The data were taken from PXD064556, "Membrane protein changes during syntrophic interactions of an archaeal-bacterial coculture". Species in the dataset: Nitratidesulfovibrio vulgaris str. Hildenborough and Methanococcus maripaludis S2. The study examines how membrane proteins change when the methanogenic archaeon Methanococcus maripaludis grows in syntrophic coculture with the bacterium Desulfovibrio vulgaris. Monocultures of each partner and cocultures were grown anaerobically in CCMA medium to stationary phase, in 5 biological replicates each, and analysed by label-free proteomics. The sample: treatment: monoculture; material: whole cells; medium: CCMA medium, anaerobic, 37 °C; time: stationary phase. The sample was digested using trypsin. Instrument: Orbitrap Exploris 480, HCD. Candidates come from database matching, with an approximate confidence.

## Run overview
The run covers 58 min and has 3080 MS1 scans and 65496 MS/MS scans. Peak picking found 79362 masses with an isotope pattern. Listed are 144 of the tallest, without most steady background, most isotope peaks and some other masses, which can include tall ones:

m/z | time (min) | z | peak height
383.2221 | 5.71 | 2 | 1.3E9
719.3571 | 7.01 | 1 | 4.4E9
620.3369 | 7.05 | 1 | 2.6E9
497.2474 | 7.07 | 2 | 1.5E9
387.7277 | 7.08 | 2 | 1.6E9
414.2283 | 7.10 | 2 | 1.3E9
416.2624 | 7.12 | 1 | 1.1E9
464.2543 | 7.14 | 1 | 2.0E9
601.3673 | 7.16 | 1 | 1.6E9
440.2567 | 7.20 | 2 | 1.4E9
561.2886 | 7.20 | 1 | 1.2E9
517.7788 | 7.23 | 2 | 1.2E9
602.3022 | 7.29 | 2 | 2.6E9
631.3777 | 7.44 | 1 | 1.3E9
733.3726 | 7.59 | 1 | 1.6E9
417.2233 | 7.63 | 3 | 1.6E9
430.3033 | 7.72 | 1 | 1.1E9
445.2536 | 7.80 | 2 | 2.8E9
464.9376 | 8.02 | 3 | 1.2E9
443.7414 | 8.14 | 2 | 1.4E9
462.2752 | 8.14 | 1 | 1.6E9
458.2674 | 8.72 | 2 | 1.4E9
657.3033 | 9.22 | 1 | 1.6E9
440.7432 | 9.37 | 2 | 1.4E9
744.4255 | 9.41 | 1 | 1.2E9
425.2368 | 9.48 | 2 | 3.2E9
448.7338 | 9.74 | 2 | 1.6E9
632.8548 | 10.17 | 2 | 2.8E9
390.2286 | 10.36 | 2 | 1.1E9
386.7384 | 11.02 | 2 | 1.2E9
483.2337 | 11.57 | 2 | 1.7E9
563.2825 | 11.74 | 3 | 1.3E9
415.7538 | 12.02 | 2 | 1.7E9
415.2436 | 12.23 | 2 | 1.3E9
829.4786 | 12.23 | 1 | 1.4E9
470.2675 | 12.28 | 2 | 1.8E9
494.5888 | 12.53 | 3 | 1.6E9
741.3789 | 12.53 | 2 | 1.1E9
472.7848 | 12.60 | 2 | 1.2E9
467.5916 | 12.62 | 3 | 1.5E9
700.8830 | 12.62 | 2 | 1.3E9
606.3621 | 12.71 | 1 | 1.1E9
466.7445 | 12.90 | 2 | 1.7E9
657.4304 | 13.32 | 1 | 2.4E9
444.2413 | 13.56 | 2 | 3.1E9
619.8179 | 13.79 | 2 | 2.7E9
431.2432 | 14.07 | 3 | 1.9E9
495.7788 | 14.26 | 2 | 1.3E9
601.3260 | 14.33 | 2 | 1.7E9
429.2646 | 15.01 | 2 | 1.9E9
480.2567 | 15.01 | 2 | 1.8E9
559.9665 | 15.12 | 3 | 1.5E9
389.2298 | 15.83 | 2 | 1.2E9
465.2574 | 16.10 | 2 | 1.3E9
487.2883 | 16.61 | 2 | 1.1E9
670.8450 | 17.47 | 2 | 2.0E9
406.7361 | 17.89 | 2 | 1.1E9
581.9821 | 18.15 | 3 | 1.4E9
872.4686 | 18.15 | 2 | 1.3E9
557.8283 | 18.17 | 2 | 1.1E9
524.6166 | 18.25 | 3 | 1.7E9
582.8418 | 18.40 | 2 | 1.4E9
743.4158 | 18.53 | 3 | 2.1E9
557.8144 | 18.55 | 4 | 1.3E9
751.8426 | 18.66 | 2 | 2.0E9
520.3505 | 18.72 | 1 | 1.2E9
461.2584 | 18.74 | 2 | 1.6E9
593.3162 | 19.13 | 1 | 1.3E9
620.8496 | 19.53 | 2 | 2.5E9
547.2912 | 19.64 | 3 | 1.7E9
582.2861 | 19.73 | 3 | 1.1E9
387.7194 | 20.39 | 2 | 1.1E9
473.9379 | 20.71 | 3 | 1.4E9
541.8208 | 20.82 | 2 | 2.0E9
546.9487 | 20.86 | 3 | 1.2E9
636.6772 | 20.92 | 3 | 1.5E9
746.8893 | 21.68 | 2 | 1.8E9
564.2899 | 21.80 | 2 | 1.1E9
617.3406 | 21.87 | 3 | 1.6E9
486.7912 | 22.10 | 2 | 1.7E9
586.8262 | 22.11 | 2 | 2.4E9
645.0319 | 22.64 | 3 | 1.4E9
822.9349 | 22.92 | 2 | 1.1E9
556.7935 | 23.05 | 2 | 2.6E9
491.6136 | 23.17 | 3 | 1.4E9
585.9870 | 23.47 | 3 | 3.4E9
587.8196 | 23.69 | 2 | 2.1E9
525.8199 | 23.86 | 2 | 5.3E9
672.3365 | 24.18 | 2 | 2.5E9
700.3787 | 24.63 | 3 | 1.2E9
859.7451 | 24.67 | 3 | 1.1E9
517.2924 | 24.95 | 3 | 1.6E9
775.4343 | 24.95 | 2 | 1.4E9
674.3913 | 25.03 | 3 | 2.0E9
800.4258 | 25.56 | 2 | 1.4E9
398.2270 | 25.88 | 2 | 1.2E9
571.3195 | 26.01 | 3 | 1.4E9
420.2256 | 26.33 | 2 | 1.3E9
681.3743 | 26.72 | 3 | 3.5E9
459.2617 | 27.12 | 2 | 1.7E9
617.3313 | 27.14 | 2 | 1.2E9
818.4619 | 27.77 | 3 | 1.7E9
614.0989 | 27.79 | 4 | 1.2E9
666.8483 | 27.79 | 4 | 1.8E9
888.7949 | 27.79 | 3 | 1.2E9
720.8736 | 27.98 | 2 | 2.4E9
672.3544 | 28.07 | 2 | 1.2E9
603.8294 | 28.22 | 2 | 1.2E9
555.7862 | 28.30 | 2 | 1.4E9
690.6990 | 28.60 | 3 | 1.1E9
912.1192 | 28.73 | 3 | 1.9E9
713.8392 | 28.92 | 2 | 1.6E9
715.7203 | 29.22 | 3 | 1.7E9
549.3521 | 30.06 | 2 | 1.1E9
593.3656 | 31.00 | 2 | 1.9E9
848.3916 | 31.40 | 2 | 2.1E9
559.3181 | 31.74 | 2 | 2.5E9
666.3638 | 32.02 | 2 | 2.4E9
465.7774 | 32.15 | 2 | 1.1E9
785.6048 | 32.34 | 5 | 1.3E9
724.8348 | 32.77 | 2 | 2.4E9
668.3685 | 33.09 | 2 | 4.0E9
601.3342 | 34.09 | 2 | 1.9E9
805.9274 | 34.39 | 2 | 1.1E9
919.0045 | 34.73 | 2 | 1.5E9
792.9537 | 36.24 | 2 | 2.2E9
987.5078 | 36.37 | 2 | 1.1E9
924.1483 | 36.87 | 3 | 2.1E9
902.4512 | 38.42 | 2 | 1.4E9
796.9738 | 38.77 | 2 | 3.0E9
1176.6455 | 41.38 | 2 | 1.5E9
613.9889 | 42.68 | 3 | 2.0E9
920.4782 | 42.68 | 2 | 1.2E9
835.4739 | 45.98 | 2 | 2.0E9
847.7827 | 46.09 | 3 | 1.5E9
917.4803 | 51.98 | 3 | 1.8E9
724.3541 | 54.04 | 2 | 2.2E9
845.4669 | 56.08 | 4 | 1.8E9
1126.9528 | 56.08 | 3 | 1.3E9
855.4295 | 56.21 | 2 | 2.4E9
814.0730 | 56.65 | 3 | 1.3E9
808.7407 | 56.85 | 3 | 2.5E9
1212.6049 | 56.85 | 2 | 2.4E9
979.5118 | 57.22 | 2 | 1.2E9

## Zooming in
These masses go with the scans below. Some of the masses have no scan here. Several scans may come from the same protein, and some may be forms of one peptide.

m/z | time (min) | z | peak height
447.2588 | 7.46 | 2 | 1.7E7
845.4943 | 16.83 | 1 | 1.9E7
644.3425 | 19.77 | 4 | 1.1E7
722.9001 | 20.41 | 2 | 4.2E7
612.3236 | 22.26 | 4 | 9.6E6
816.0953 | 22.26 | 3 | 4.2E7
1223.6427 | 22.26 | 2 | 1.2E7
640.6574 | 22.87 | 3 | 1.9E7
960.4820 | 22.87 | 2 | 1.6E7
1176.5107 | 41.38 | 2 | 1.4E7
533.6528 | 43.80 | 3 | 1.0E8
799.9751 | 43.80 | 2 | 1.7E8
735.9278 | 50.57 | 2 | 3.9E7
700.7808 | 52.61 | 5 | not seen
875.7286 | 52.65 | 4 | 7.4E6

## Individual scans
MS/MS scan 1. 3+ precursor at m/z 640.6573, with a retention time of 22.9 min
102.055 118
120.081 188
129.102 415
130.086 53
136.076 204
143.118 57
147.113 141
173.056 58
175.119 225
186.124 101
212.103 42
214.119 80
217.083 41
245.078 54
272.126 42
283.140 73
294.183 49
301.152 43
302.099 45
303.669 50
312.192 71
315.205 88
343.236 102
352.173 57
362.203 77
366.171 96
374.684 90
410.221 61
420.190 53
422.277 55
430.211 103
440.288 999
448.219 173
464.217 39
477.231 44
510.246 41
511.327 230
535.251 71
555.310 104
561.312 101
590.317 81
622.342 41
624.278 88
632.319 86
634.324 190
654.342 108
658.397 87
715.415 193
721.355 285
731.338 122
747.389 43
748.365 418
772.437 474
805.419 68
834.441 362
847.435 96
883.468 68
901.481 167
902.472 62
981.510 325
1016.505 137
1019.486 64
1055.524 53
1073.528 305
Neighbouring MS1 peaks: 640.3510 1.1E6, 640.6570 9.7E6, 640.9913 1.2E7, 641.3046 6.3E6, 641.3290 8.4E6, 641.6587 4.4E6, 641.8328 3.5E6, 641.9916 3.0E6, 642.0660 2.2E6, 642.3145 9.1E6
Assigned peaks: immonium E = 102.055, immonium F = 120.081, y1-H2O = 129.102, y1-NH3 = 130.086, immonium Y = 136.076, y1 = 147.113, int. GD = 173.056, int. GK = 186.124, int. VN = 214.119, int. DE-CO = 217.083, int. DE = 245.078, int. VGD = 272.126, int. PPV = 294.183, int. GKD = 301.152, int. GDE = 302.099, y3 = 343.236, b7-NH3 2+ = 366.171, b7 2+ = 374.684, y4-H2O = 422.277, y4 = 440.288, b4 = 464.217, b10 2+ = 510.246, y5 = 511.327, b5 = 535.251, b6 = 634.324, y6 = 658.397, y7 = 715.415, b7-NH3 = 731.338, b7 = 748.365, y8 = 772.437, b8 = 847.435, y9-H2O = 883.468, y9 = 901.481, y10 = 1016.505, b10 = 1019.486, y11-H2O = 1055.524, y11 = 1073.528
Top candidate: YGKDAVNVGDEGGFAPPVK 0.99
Source protein: Enolase (eno, Q6M075)

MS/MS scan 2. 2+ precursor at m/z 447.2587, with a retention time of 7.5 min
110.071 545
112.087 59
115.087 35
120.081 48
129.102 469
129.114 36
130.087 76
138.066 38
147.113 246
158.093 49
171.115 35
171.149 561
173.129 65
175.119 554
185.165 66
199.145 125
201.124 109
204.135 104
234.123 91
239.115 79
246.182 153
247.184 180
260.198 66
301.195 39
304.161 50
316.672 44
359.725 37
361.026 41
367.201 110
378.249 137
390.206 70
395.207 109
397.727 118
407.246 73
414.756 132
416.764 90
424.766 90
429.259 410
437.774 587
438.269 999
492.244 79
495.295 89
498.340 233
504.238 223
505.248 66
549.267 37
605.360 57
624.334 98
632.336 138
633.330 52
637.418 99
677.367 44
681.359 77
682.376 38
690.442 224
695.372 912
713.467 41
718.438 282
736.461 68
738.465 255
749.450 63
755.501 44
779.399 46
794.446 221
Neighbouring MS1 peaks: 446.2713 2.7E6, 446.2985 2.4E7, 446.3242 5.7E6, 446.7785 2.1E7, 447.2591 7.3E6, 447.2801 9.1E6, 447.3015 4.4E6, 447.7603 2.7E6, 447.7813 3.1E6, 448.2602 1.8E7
Assigned peaks: y1-H2O = 129.102, y1-NH3 = 130.087, y1 = 147.113, a2 = 171.149, b2 = 199.145, y2 = 204.135, y5-NH3 2+ = 304.161, y3 = 367.201, y7 2+ = 397.727, int. AEKY = 492.244, y4 = 495.295, y5 = 624.334, y6-H2O = 677.367, y6 = 695.372, y7 = 794.446
Top candidate: VVAEKYGK 0.99
Source protein: Enolase (eno, Q6M075)

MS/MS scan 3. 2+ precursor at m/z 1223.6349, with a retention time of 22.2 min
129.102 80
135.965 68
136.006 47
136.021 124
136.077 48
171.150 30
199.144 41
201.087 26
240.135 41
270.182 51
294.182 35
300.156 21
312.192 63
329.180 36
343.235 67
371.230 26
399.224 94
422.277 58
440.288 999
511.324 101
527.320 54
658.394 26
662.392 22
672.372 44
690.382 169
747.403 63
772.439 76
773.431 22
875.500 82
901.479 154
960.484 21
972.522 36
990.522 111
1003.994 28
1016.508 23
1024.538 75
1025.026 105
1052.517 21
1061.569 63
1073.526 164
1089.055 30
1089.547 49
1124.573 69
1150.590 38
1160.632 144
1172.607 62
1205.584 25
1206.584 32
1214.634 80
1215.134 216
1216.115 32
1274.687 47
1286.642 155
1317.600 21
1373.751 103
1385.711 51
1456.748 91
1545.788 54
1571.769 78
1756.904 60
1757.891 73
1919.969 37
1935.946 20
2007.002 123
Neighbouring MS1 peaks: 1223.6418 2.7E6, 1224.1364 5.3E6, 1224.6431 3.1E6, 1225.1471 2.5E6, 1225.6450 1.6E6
Compared with scan 1, this peptide measures about 526.31 Da heavier. Recurring here: that scan's y3, y4, y5, y6, y8, y9, y10 and y11. Moved by the same mass: that scan's b4 to 990.522 (b9 here), b5 to 1061.569 (b10 here), b6 to 1160.632 (b11 here), b7 to 1274.687 (b12 here), b8 to 1373.751 (b13 here).
Assigned peaks: y1-H2O = 129.102, immonium Y = 136.077, a2 = 171.150, b2 = 199.144, int. AE = 201.087, b3 = 270.182, int. PPV = 294.182, int. VAE = 300.156, int. AEK = 329.180, y3 = 343.235, a4 = 371.230, b4 = 399.224, y4-H2O = 422.277, y4 = 440.288, y5 = 511.324, b5 = 527.320, y6 = 658.394, a6 = 662.392, b6-H2O = 672.372, b6 = 690.382, b7 = 747.403, y8 = 772.439, b8 = 875.500, y9 = 901.479, y19 2+ = 960.484, b9-H2O = 972.522, b9 = 990.522, b20 2+ = 1003.994, y10 = 1016.508, y20 2+ = 1024.538, b21 2+ = 1052.517, b10 = 1061.569, y11 = 1073.526, y21 2+ = 1089.055, y21 2+ isotope = 1089.547, y22 2+ = 1124.573, b23 2+ = 1150.590, b11 = 1160.632, y12 = 1172.607, prec-H2O 2+ = 1214.634, prec-NH3 2+ = 1215.134, b12 = 1274.687, y13 = 1286.642, b13 = 1373.751, y14 = 1385.711, y15 = 1456.748, b15 = 1545.788, y16 = 1571.769, y18 = 1756.904, y19 = 1919.969, b19 = 1935.946, b20 = 2007.002
Top candidate: VVAEKYGKDAVNVGDEGGFAPPVK 0.99
Source protein: Enolase (eno, Q6M075)

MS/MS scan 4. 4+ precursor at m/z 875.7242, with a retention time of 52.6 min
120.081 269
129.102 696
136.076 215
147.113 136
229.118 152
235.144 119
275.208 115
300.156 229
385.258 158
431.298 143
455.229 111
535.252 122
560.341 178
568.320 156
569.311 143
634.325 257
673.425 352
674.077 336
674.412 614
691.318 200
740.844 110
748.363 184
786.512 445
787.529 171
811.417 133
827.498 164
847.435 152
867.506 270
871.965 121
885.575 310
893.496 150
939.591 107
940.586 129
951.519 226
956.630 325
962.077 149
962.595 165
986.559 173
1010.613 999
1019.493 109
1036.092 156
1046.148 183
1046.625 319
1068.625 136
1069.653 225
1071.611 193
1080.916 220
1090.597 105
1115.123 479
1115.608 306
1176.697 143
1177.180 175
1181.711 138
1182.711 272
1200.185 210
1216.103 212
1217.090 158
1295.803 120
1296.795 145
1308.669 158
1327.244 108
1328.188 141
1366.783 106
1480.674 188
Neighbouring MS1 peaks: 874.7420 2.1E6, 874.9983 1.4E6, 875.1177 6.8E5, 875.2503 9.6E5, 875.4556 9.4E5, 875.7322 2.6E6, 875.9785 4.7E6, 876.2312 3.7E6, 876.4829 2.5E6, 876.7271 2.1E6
Against scan 1, this peptide measures about 1579.92 Da heavier. The peaks in common include scan 1's b5, b6, b7, b8, b10 and y1.
Assigned peaks: immonium F = 120.081, y1-H2O = 129.102, immonium Y = 136.076, y1 = 147.113, int. ID = 229.118, y2 = 275.208, int. LEG = 300.156, y4 = 431.298, b5 = 535.252, y5 = 560.341, b6 = 634.325, y6 = 673.425, y19 3+ = 674.077, y19 3+ isotope = 674.412, b15 2+ = 740.844, b7 = 748.363, y7 = 786.512, b8 = 847.435, y8 = 885.575, y9-NH3 = 939.591, y9 = 956.630, y18 2+ = 962.077, y19 2+ = 1010.613, b10 = 1019.493, y23 2+ = 1176.697, b24 2+ = 1216.103, y26 2+ = 1327.244, y13-H2O = 1366.783, b15 = 1480.674
Top candidate: YGKDAVNVGDEGGFAPPVKTIDEALAVLLEGVKK 0.99
Source protein: Enolase (eno, Q6M075)

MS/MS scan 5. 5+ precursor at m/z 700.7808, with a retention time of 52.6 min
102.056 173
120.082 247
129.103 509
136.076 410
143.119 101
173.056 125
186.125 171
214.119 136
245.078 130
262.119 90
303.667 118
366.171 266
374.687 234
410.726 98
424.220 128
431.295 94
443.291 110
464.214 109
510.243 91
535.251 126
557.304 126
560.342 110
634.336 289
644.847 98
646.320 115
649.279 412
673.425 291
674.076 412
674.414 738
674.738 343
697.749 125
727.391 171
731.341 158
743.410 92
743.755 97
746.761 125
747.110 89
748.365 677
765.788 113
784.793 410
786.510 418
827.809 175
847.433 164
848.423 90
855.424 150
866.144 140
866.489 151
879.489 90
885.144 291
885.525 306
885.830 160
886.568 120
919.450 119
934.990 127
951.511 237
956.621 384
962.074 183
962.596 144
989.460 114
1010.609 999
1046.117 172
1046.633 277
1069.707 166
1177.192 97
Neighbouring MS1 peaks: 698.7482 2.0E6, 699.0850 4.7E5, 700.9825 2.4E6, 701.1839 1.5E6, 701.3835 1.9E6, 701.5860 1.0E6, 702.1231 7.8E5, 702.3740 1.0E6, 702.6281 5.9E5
Same neutral mass as scan 4, in a different charge state and at about the same time. The peaks in common include scan 4's y4, y5, y6, y7, y9, y18 2+, y19 2+ and y19 3+.
Assigned peaks: immonium E = 102.056, immonium F = 120.082, y1-H2O = 129.103, immonium Y = 136.076, int. GD = 173.056, int. GK = 186.125, int. VN = 214.119, int. DE = 245.078, int. GGF = 262.119, b7-NH3 2+ = 366.171, b7 2+ = 374.687, b8 2+ = 424.220, y4 = 431.295, y8 2+ = 443.291, b4 = 464.214, b10 2+ = 510.243, b5 = 535.251, y5 = 560.342, y6 = 673.425, y19 3+ = 674.076, y19 3+ isotope = 674.414, y20 3+ = 697.749, b7-NH3 = 731.341, b7 = 748.365, y22 3+ = 765.788, y23 3+ = 784.793, y7 = 786.510, y24 3+ = 827.809, b8 = 847.433, y25 3+ = 866.144, y26 3+ = 885.144, y9 = 956.621, y18 2+ = 962.074, y19 2+ = 1010.609, y20 2+ = 1046.117, y10 = 1069.707
Top candidate: YGKDAVNVGDEGGFAPPVKTIDEALAVLLEGVKK 0.99
Source protein: Enolase (eno, Q6M075)

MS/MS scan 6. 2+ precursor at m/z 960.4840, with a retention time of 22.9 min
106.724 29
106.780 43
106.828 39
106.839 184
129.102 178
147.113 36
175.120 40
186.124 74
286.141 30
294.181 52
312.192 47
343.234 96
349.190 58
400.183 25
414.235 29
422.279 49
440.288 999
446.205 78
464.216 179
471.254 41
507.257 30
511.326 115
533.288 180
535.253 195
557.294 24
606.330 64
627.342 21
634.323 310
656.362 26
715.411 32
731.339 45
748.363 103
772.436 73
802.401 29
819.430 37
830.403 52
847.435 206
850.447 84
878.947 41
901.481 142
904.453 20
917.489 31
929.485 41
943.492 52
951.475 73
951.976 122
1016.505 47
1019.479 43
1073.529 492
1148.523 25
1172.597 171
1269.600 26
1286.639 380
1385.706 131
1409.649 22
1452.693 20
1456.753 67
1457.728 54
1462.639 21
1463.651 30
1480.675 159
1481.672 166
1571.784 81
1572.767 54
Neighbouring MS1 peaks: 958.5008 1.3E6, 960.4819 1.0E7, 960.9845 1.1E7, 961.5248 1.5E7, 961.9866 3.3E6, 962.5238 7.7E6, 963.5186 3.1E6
The same neutral mass as scan 1, in a different charge state and at about the same time. The peaks in common include scan 1's y3, y4, y5, y7, y8, y9, y10 and y11.
Assigned peaks: y1-H2O = 129.102, y1 = 147.113, int. GK = 186.124, int. DAV = 286.141, int. PPV = 294.181, y3 = 343.234, b3 = 349.190, int. DAVN = 400.183, int. KDAV = 414.235, y4-H2O = 422.279, y4 = 440.288, b4-H2O = 446.205, b4 = 464.216, a5 = 507.257, y5 = 511.326, b5 = 535.253, a6 = 606.330, b6 = 634.323, y7 = 715.411, b7-NH3 = 731.339, b7 = 748.363, y8 = 772.436, b8-NH3 = 830.403, b8 = 847.435, y17 2+ = 850.447, y18 2+ = 878.947, y9 = 901.481, b9 = 904.453, prec-H2O 2+ = 951.475, prec-NH3 2+ = 951.976, y10 = 1016.505, b10 = 1019.479, y11 = 1073.529, b11 = 1148.523, y12 = 1172.597, y13 = 1286.639, y14 = 1385.706, b14 = 1409.649, y15 = 1456.753, b15-NH3 = 1463.651, b15 = 1480.675, b15 isotope = 1481.672, y16 = 1571.784
Top candidate: YGKDAVNVGDEGGFAPPVK 0.99
Source protein: Enolase (eno, Q6M075)

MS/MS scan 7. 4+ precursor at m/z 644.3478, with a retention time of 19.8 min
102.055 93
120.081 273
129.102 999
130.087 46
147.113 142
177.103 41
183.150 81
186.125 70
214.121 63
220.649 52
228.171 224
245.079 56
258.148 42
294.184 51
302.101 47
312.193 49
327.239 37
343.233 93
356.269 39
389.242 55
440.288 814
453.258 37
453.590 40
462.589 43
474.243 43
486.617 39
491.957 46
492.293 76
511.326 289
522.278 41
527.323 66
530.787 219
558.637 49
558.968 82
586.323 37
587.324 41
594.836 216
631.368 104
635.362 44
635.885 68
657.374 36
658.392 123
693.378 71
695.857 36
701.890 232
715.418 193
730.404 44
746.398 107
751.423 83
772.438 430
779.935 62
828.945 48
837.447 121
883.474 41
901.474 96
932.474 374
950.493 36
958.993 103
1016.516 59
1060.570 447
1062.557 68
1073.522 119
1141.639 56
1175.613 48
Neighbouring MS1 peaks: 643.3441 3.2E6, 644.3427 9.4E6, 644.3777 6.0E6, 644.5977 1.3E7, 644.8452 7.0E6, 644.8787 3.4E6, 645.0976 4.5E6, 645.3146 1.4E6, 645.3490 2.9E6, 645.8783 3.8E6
Compared with scan 3, the neutral mass is about 128.11 Da heavier. Shared peaks include that scan's y3, y4, y5, y6, y8, y9, y10 and y11. Moved by the same mass: that scan's b4 to 527.323 (b5 here).
Assigned peaks: immonium E = 102.055, immonium F = 120.081, y1-H2O = 129.102, y1-NH3 = 130.087, y1 = 147.113, int. GK = 186.125, int. VN = 214.121, y4 2+ = 220.649, b2 = 228.171, int. DE = 245.079, int. EK = 258.148, int. PPV = 294.184, int. GDE = 302.101, b3 = 327.239, y3 = 343.233, y4 = 440.288, y5 = 511.326, b5 = 527.323, b16 3+ = 558.637, b16 3+ isotope = 558.968, b11-H2O 2+ = 586.323, y6 = 658.392, b13-NH3 2+ = 693.378, b13 2+ = 701.890, y7 = 715.418, b14 2+ = 751.423, y8 = 772.438, b15 2+ = 779.935, b16-NH3 2+ = 828.945, b16 2+ = 837.447, y9-H2O = 883.474, y9 = 901.474, b19 2+ = 958.993, y10 = 1016.516, y11 = 1073.522
Top candidate: KVVAEKYGKDAVNVGDEGGFAPPVK 0.99
Source protein: Enolase (eno, Q6M075)
Likely co-fragmented peptide: VKKWDLELEK (2+), giving b3 = 356.269, y3 = 389.242, y5 = 631.368, b5 = 657.374, y6 = 746.398, y7 = 932.474, y8 = 1060.570

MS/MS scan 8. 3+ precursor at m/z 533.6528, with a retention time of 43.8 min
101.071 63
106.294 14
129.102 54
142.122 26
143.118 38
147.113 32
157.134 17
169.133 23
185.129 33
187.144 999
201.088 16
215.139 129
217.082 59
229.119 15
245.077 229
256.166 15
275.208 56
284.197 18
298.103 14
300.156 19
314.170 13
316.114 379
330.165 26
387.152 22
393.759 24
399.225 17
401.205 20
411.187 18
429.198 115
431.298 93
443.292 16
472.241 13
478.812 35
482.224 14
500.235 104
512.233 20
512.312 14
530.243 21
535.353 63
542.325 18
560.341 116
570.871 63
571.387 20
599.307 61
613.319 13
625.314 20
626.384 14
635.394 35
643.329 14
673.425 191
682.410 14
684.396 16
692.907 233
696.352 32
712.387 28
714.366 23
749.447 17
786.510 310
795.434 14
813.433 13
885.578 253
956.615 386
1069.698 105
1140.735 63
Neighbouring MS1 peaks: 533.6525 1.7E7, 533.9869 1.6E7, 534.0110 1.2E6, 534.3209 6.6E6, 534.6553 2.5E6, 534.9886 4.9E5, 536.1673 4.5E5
Relative to scan 5, this peptide measures about 1900.93 Da lighter. Shared peaks include that scan's y4, y5, y6, y7, y8 2+, y9 and y10.
Assigned peaks: y1-H2O = 129.102, y1 = 147.113, int. AL-CO = 157.134, int. AL = 185.129, a2 = 187.144, int. EA = 201.088, b2 = 215.139, int. DE-CO = 217.082, int. ID = 229.119, int. DE = 245.077, int. ALA = 256.166, y2 = 275.208, int. LAV = 284.197, int. DEA-H2O = 298.103, int. LEG = 300.156, int. EAL = 314.170, int. DEA = 316.114, b3 = 330.165, y7 2+ = 393.759, int. LEGV = 399.225, int. IDEA = 429.198, y4 = 431.298, y8 2+ = 443.292, y9 2+ = 478.812, b5-H2O = 512.233, b5 = 530.243, y10 2+ = 535.353, y5-H2O = 542.325, y5 = 560.341, y11 2+ = 570.871, b6-H2O = 625.314, y12-H2O 2+ = 626.384, y12 2+ = 635.394, b6 = 643.329, y6 = 673.425, y13-NH3 2+ = 684.396, y13 2+ = 692.907, b7-H2O = 696.352, b7 = 714.366, y14 2+ = 749.447, y7 = 786.510, b8 = 813.433, y8 = 885.578, y9 = 956.615, y10 = 1069.698, y11 = 1140.735
Top candidate: TIDEALAVLLEGVKK 0.99
Source protein: Enolase (eno, Q6M075)

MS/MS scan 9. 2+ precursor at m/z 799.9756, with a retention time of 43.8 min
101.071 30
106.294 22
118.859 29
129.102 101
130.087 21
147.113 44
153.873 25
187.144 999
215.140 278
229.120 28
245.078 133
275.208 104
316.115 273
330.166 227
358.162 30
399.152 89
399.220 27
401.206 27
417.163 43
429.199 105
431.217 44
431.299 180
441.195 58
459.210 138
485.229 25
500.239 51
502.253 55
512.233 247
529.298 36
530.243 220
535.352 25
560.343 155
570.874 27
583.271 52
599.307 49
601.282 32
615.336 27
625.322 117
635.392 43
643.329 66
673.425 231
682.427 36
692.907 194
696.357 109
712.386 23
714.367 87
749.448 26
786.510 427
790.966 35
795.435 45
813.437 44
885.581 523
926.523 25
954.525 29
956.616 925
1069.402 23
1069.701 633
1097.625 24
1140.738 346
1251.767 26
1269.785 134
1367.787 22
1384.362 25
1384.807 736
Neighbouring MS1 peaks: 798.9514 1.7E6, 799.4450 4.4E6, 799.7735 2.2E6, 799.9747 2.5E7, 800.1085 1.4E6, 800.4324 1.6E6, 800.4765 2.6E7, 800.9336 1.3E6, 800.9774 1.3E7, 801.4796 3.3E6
The same neutral mass as scan 8, in a different charge state and at about the same time. Recurring here: that scan's y9, y10, y10 2+, y11, y11 2+, y12 2+, y13 2+ and y14 2+.
Assigned peaks: y1-H2O = 129.102, y1-NH3 = 130.087, y1 = 147.113, a2 = 187.144, b2 = 215.140, int. ID = 229.120, int. DE = 245.078, y2 = 275.208, int. DEA = 316.115, b3 = 330.166, int. IDE = 358.162, int. IDEA = 429.199, a4 = 431.217, y4 = 431.299, b4-H2O = 441.195, b4 = 459.210, a5 = 502.253, b5-H2O = 512.233, b5 = 530.243, y10 2+ = 535.352, y5 = 560.343, y11 2+ = 570.874, a6 = 615.336, b6-H2O = 625.322, y12 2+ = 635.392, b6 = 643.329, y6 = 673.425, y13 2+ = 692.907, b7-H2O = 696.357, b7 = 714.367, y14 2+ = 749.448, y7 = 786.510, prec-H2O 2+ = 790.966, b8 = 813.437, y8 = 885.581, b9 = 926.523, y9 = 956.616, y10 = 1069.701, y11 = 1140.738, y12-H2O = 1251.767, y12 = 1269.785, y13-NH3 = 1367.787, y13 = 1384.807
Top candidate: TIDEALAVLLEGVKK 0.99
Source protein: Enolase (eno, Q6M075)

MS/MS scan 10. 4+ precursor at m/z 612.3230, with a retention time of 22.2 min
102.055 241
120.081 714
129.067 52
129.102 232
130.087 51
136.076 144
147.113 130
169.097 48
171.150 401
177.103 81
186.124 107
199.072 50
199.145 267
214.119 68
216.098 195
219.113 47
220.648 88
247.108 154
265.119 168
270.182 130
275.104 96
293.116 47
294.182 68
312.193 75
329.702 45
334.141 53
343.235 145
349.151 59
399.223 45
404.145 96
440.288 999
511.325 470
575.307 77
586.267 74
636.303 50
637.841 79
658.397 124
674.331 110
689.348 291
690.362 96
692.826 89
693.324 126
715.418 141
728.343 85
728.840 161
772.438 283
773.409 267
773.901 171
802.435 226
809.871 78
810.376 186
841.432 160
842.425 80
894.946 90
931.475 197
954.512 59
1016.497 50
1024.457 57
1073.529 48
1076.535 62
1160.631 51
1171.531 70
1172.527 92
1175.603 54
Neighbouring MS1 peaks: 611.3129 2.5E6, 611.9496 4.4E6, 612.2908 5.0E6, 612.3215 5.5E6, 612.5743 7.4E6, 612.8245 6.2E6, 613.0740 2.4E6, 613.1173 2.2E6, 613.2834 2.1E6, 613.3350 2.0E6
Same neutral mass as scan 3, at another charge and at about the same time. The peaks in common include that scan's b11, y3, y4, y5, y6, y8, y10 and y11.
Assigned peaks: immonium E = 102.055, immonium F = 120.081, y1-H2O = 129.102, y1-NH3 = 130.087, immonium Y = 136.076, y1 = 147.113, int. AP = 169.097, a2 = 171.150, int. GK = 186.124, b2 = 199.145, int. VN = 214.119, int. FA = 219.113, y4 2+ = 220.648, b3 = 270.182, int. PPV = 294.182, y6 2+ = 329.702, y3 = 343.235, b4 = 399.223, y4 = 440.288, y5 = 511.325, b12 2+ = 637.841, y6 = 658.397, y7 = 715.418, y8 = 772.438, b15 2+ = 773.409, y17-H2O 2+ = 841.432, b18 2+ = 894.946, y10 = 1016.497, y11 = 1073.529, b11 = 1160.631
Top candidate: VVAEKYGKDAVNVGDEGGFAPPVK 0.99
Source protein: Enolase (eno, Q6M075)
Likely co-fragmented peptide: EYELNEDLAK (2+), giving b2 = 293.116, y5 = 575.307, y6 = 689.348, y7 = 802.435, y8 = 931.475

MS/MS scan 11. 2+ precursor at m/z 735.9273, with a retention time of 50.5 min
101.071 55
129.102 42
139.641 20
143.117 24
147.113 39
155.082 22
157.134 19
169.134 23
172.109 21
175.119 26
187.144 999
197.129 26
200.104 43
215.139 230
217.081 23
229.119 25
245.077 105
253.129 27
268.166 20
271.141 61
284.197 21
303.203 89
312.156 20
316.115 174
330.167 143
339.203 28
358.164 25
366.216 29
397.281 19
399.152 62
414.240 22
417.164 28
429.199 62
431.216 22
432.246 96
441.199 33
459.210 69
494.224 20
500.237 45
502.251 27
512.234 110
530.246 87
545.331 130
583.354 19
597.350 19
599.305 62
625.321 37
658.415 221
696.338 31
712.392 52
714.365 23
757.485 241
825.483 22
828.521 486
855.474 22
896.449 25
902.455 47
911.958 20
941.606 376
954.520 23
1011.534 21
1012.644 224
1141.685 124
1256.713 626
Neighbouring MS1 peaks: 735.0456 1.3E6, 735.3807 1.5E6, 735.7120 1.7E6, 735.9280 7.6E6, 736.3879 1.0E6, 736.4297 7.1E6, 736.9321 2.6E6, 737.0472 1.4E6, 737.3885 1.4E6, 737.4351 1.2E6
Compared with scan 8, this peptide measures about 128.10 Da lighter. Recurring here: scan 8's b2, b3, b5, b7 and y1. Moved by the same mass: scan 8's y4 to 303.203 (y3 here), y5 to 432.246 (y4 here), y6 to 545.331 (y5 here), y7 to 658.415 (y6 here), y8 to 757.485 (y7 here).
Assigned peaks: y1-H2O = 129.102, y1 = 147.113, a2 = 187.144, b2-H2O = 197.129, b2 = 215.139, int. DE-CO = 217.081, int. ID = 229.119, int. DE = 245.077, int. LAV = 284.197, y3 = 303.203, b3-H2O = 312.156, int. DEA = 316.115, b3 = 330.167, int. IDE = 358.164, int. LAVL = 397.281, y4-H2O = 414.240, int. IDEA = 429.199, a4 = 431.216, y4 = 432.246, b4-H2O = 441.199, b4 = 459.210, a5 = 502.251, b5-H2O = 512.234, b5 = 530.246, y5 = 545.331, b6-H2O = 625.321, y6 = 658.415, b7 = 714.365, y7 = 757.485, y8 = 828.521, y9 = 941.606, y10 = 1012.644, y11 = 1141.685, y12 = 1256.713
Top candidate: TIDEALAVLLEGVK 0.99
Source protein: Enolase (eno, Q6M075)

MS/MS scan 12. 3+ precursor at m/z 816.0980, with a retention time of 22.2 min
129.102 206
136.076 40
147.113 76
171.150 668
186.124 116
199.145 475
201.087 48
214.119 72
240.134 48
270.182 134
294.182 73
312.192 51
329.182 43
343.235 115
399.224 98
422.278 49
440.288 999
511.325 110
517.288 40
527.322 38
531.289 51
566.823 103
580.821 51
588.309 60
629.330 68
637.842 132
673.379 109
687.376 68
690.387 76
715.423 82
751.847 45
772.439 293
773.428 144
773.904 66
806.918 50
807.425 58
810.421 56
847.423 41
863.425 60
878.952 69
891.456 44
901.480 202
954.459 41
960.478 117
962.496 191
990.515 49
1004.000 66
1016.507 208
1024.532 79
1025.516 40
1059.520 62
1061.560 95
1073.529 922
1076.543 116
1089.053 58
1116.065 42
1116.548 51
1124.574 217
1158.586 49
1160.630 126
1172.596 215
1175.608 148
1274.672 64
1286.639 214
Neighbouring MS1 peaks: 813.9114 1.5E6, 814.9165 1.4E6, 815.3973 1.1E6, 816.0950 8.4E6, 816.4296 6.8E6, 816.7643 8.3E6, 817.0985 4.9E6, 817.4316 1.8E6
Same neutral mass as scan 10, in a different charge state and at about the same time. Shared peaks include scan 10's y1, y3, y4, y5, y7, y8, y10 and y11.
Assigned peaks: y1-H2O = 129.102, immonium Y = 136.076, y1 = 147.113, a2 = 171.150, int. GK = 186.124, b2 = 199.145, int. AE = 201.087, int. VN = 214.119, b3 = 270.182, int. PPV = 294.182, int. AEK = 329.182, y3 = 343.235, b4 = 399.224, y4-H2O = 422.278, y4 = 440.288, y5 = 511.325, b5 = 527.322, b10 2+ = 531.289, b11 2+ = 580.821, b12-NH3 2+ = 629.330, b12 2+ = 637.842, b13 2+ = 687.376, b6 = 690.387, y7 = 715.423, y8 = 772.439, prec-NH3 3+ = 810.421, y18 2+ = 878.952, y9 = 901.480, y19 2+ = 960.478, b20 2+ = 1004.000, y10 = 1016.507, y20 2+ = 1024.532, b10 = 1061.560, y11 = 1073.529, y21 2+ = 1089.053, y22-NH3 2+ = 1116.065, y22 2+ = 1124.574, b11 = 1160.630, y12 = 1172.596, b12 = 1274.672, y13 = 1286.639
Top candidate: VVAEKYGKDAVNVGDEGGFAPPVK 0.99
Source protein: Enolase (eno, Q6M075)

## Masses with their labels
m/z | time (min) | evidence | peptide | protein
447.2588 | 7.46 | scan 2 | VVAEKYGK | eno
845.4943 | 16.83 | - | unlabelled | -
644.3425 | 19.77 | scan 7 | KVVAEKYGKDAVNVGDEGGFAPPVK | eno
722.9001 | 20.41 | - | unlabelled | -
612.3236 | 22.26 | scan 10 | VVAEKYGKDAVNVGDEGGFAPPVK | eno
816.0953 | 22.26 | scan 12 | VVAEKYGKDAVNVGDEGGFAPPVK | eno
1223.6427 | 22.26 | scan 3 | VVAEKYGKDAVNVGDEGGFAPPVK | eno
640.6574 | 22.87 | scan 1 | YGKDAVNVGDEGGFAPPVK | eno
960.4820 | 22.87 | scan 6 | YGKDAVNVGDEGGFAPPVK | eno
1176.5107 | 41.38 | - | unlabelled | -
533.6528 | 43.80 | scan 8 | TIDEALAVLLEGVKK | eno
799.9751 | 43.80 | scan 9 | TIDEALAVLLEGVKK | eno
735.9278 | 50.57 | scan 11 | TIDEALAVLLEGVK | eno
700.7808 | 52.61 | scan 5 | YGKDAVNVGDEGGFAPPVKTIDEALAVLLEGVKK | eno
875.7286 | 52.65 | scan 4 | YGKDAVNVGDEGGFAPPVKTIDEALAVLLEGVKK | eno

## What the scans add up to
- Scans 1, 2, 3, 4, 5, 6, 7, 8, 9, 10, 11 and 12: 7 peptides of Enolase (eno, Q6M075). These scans cover residues 193-232 of its 426 residues.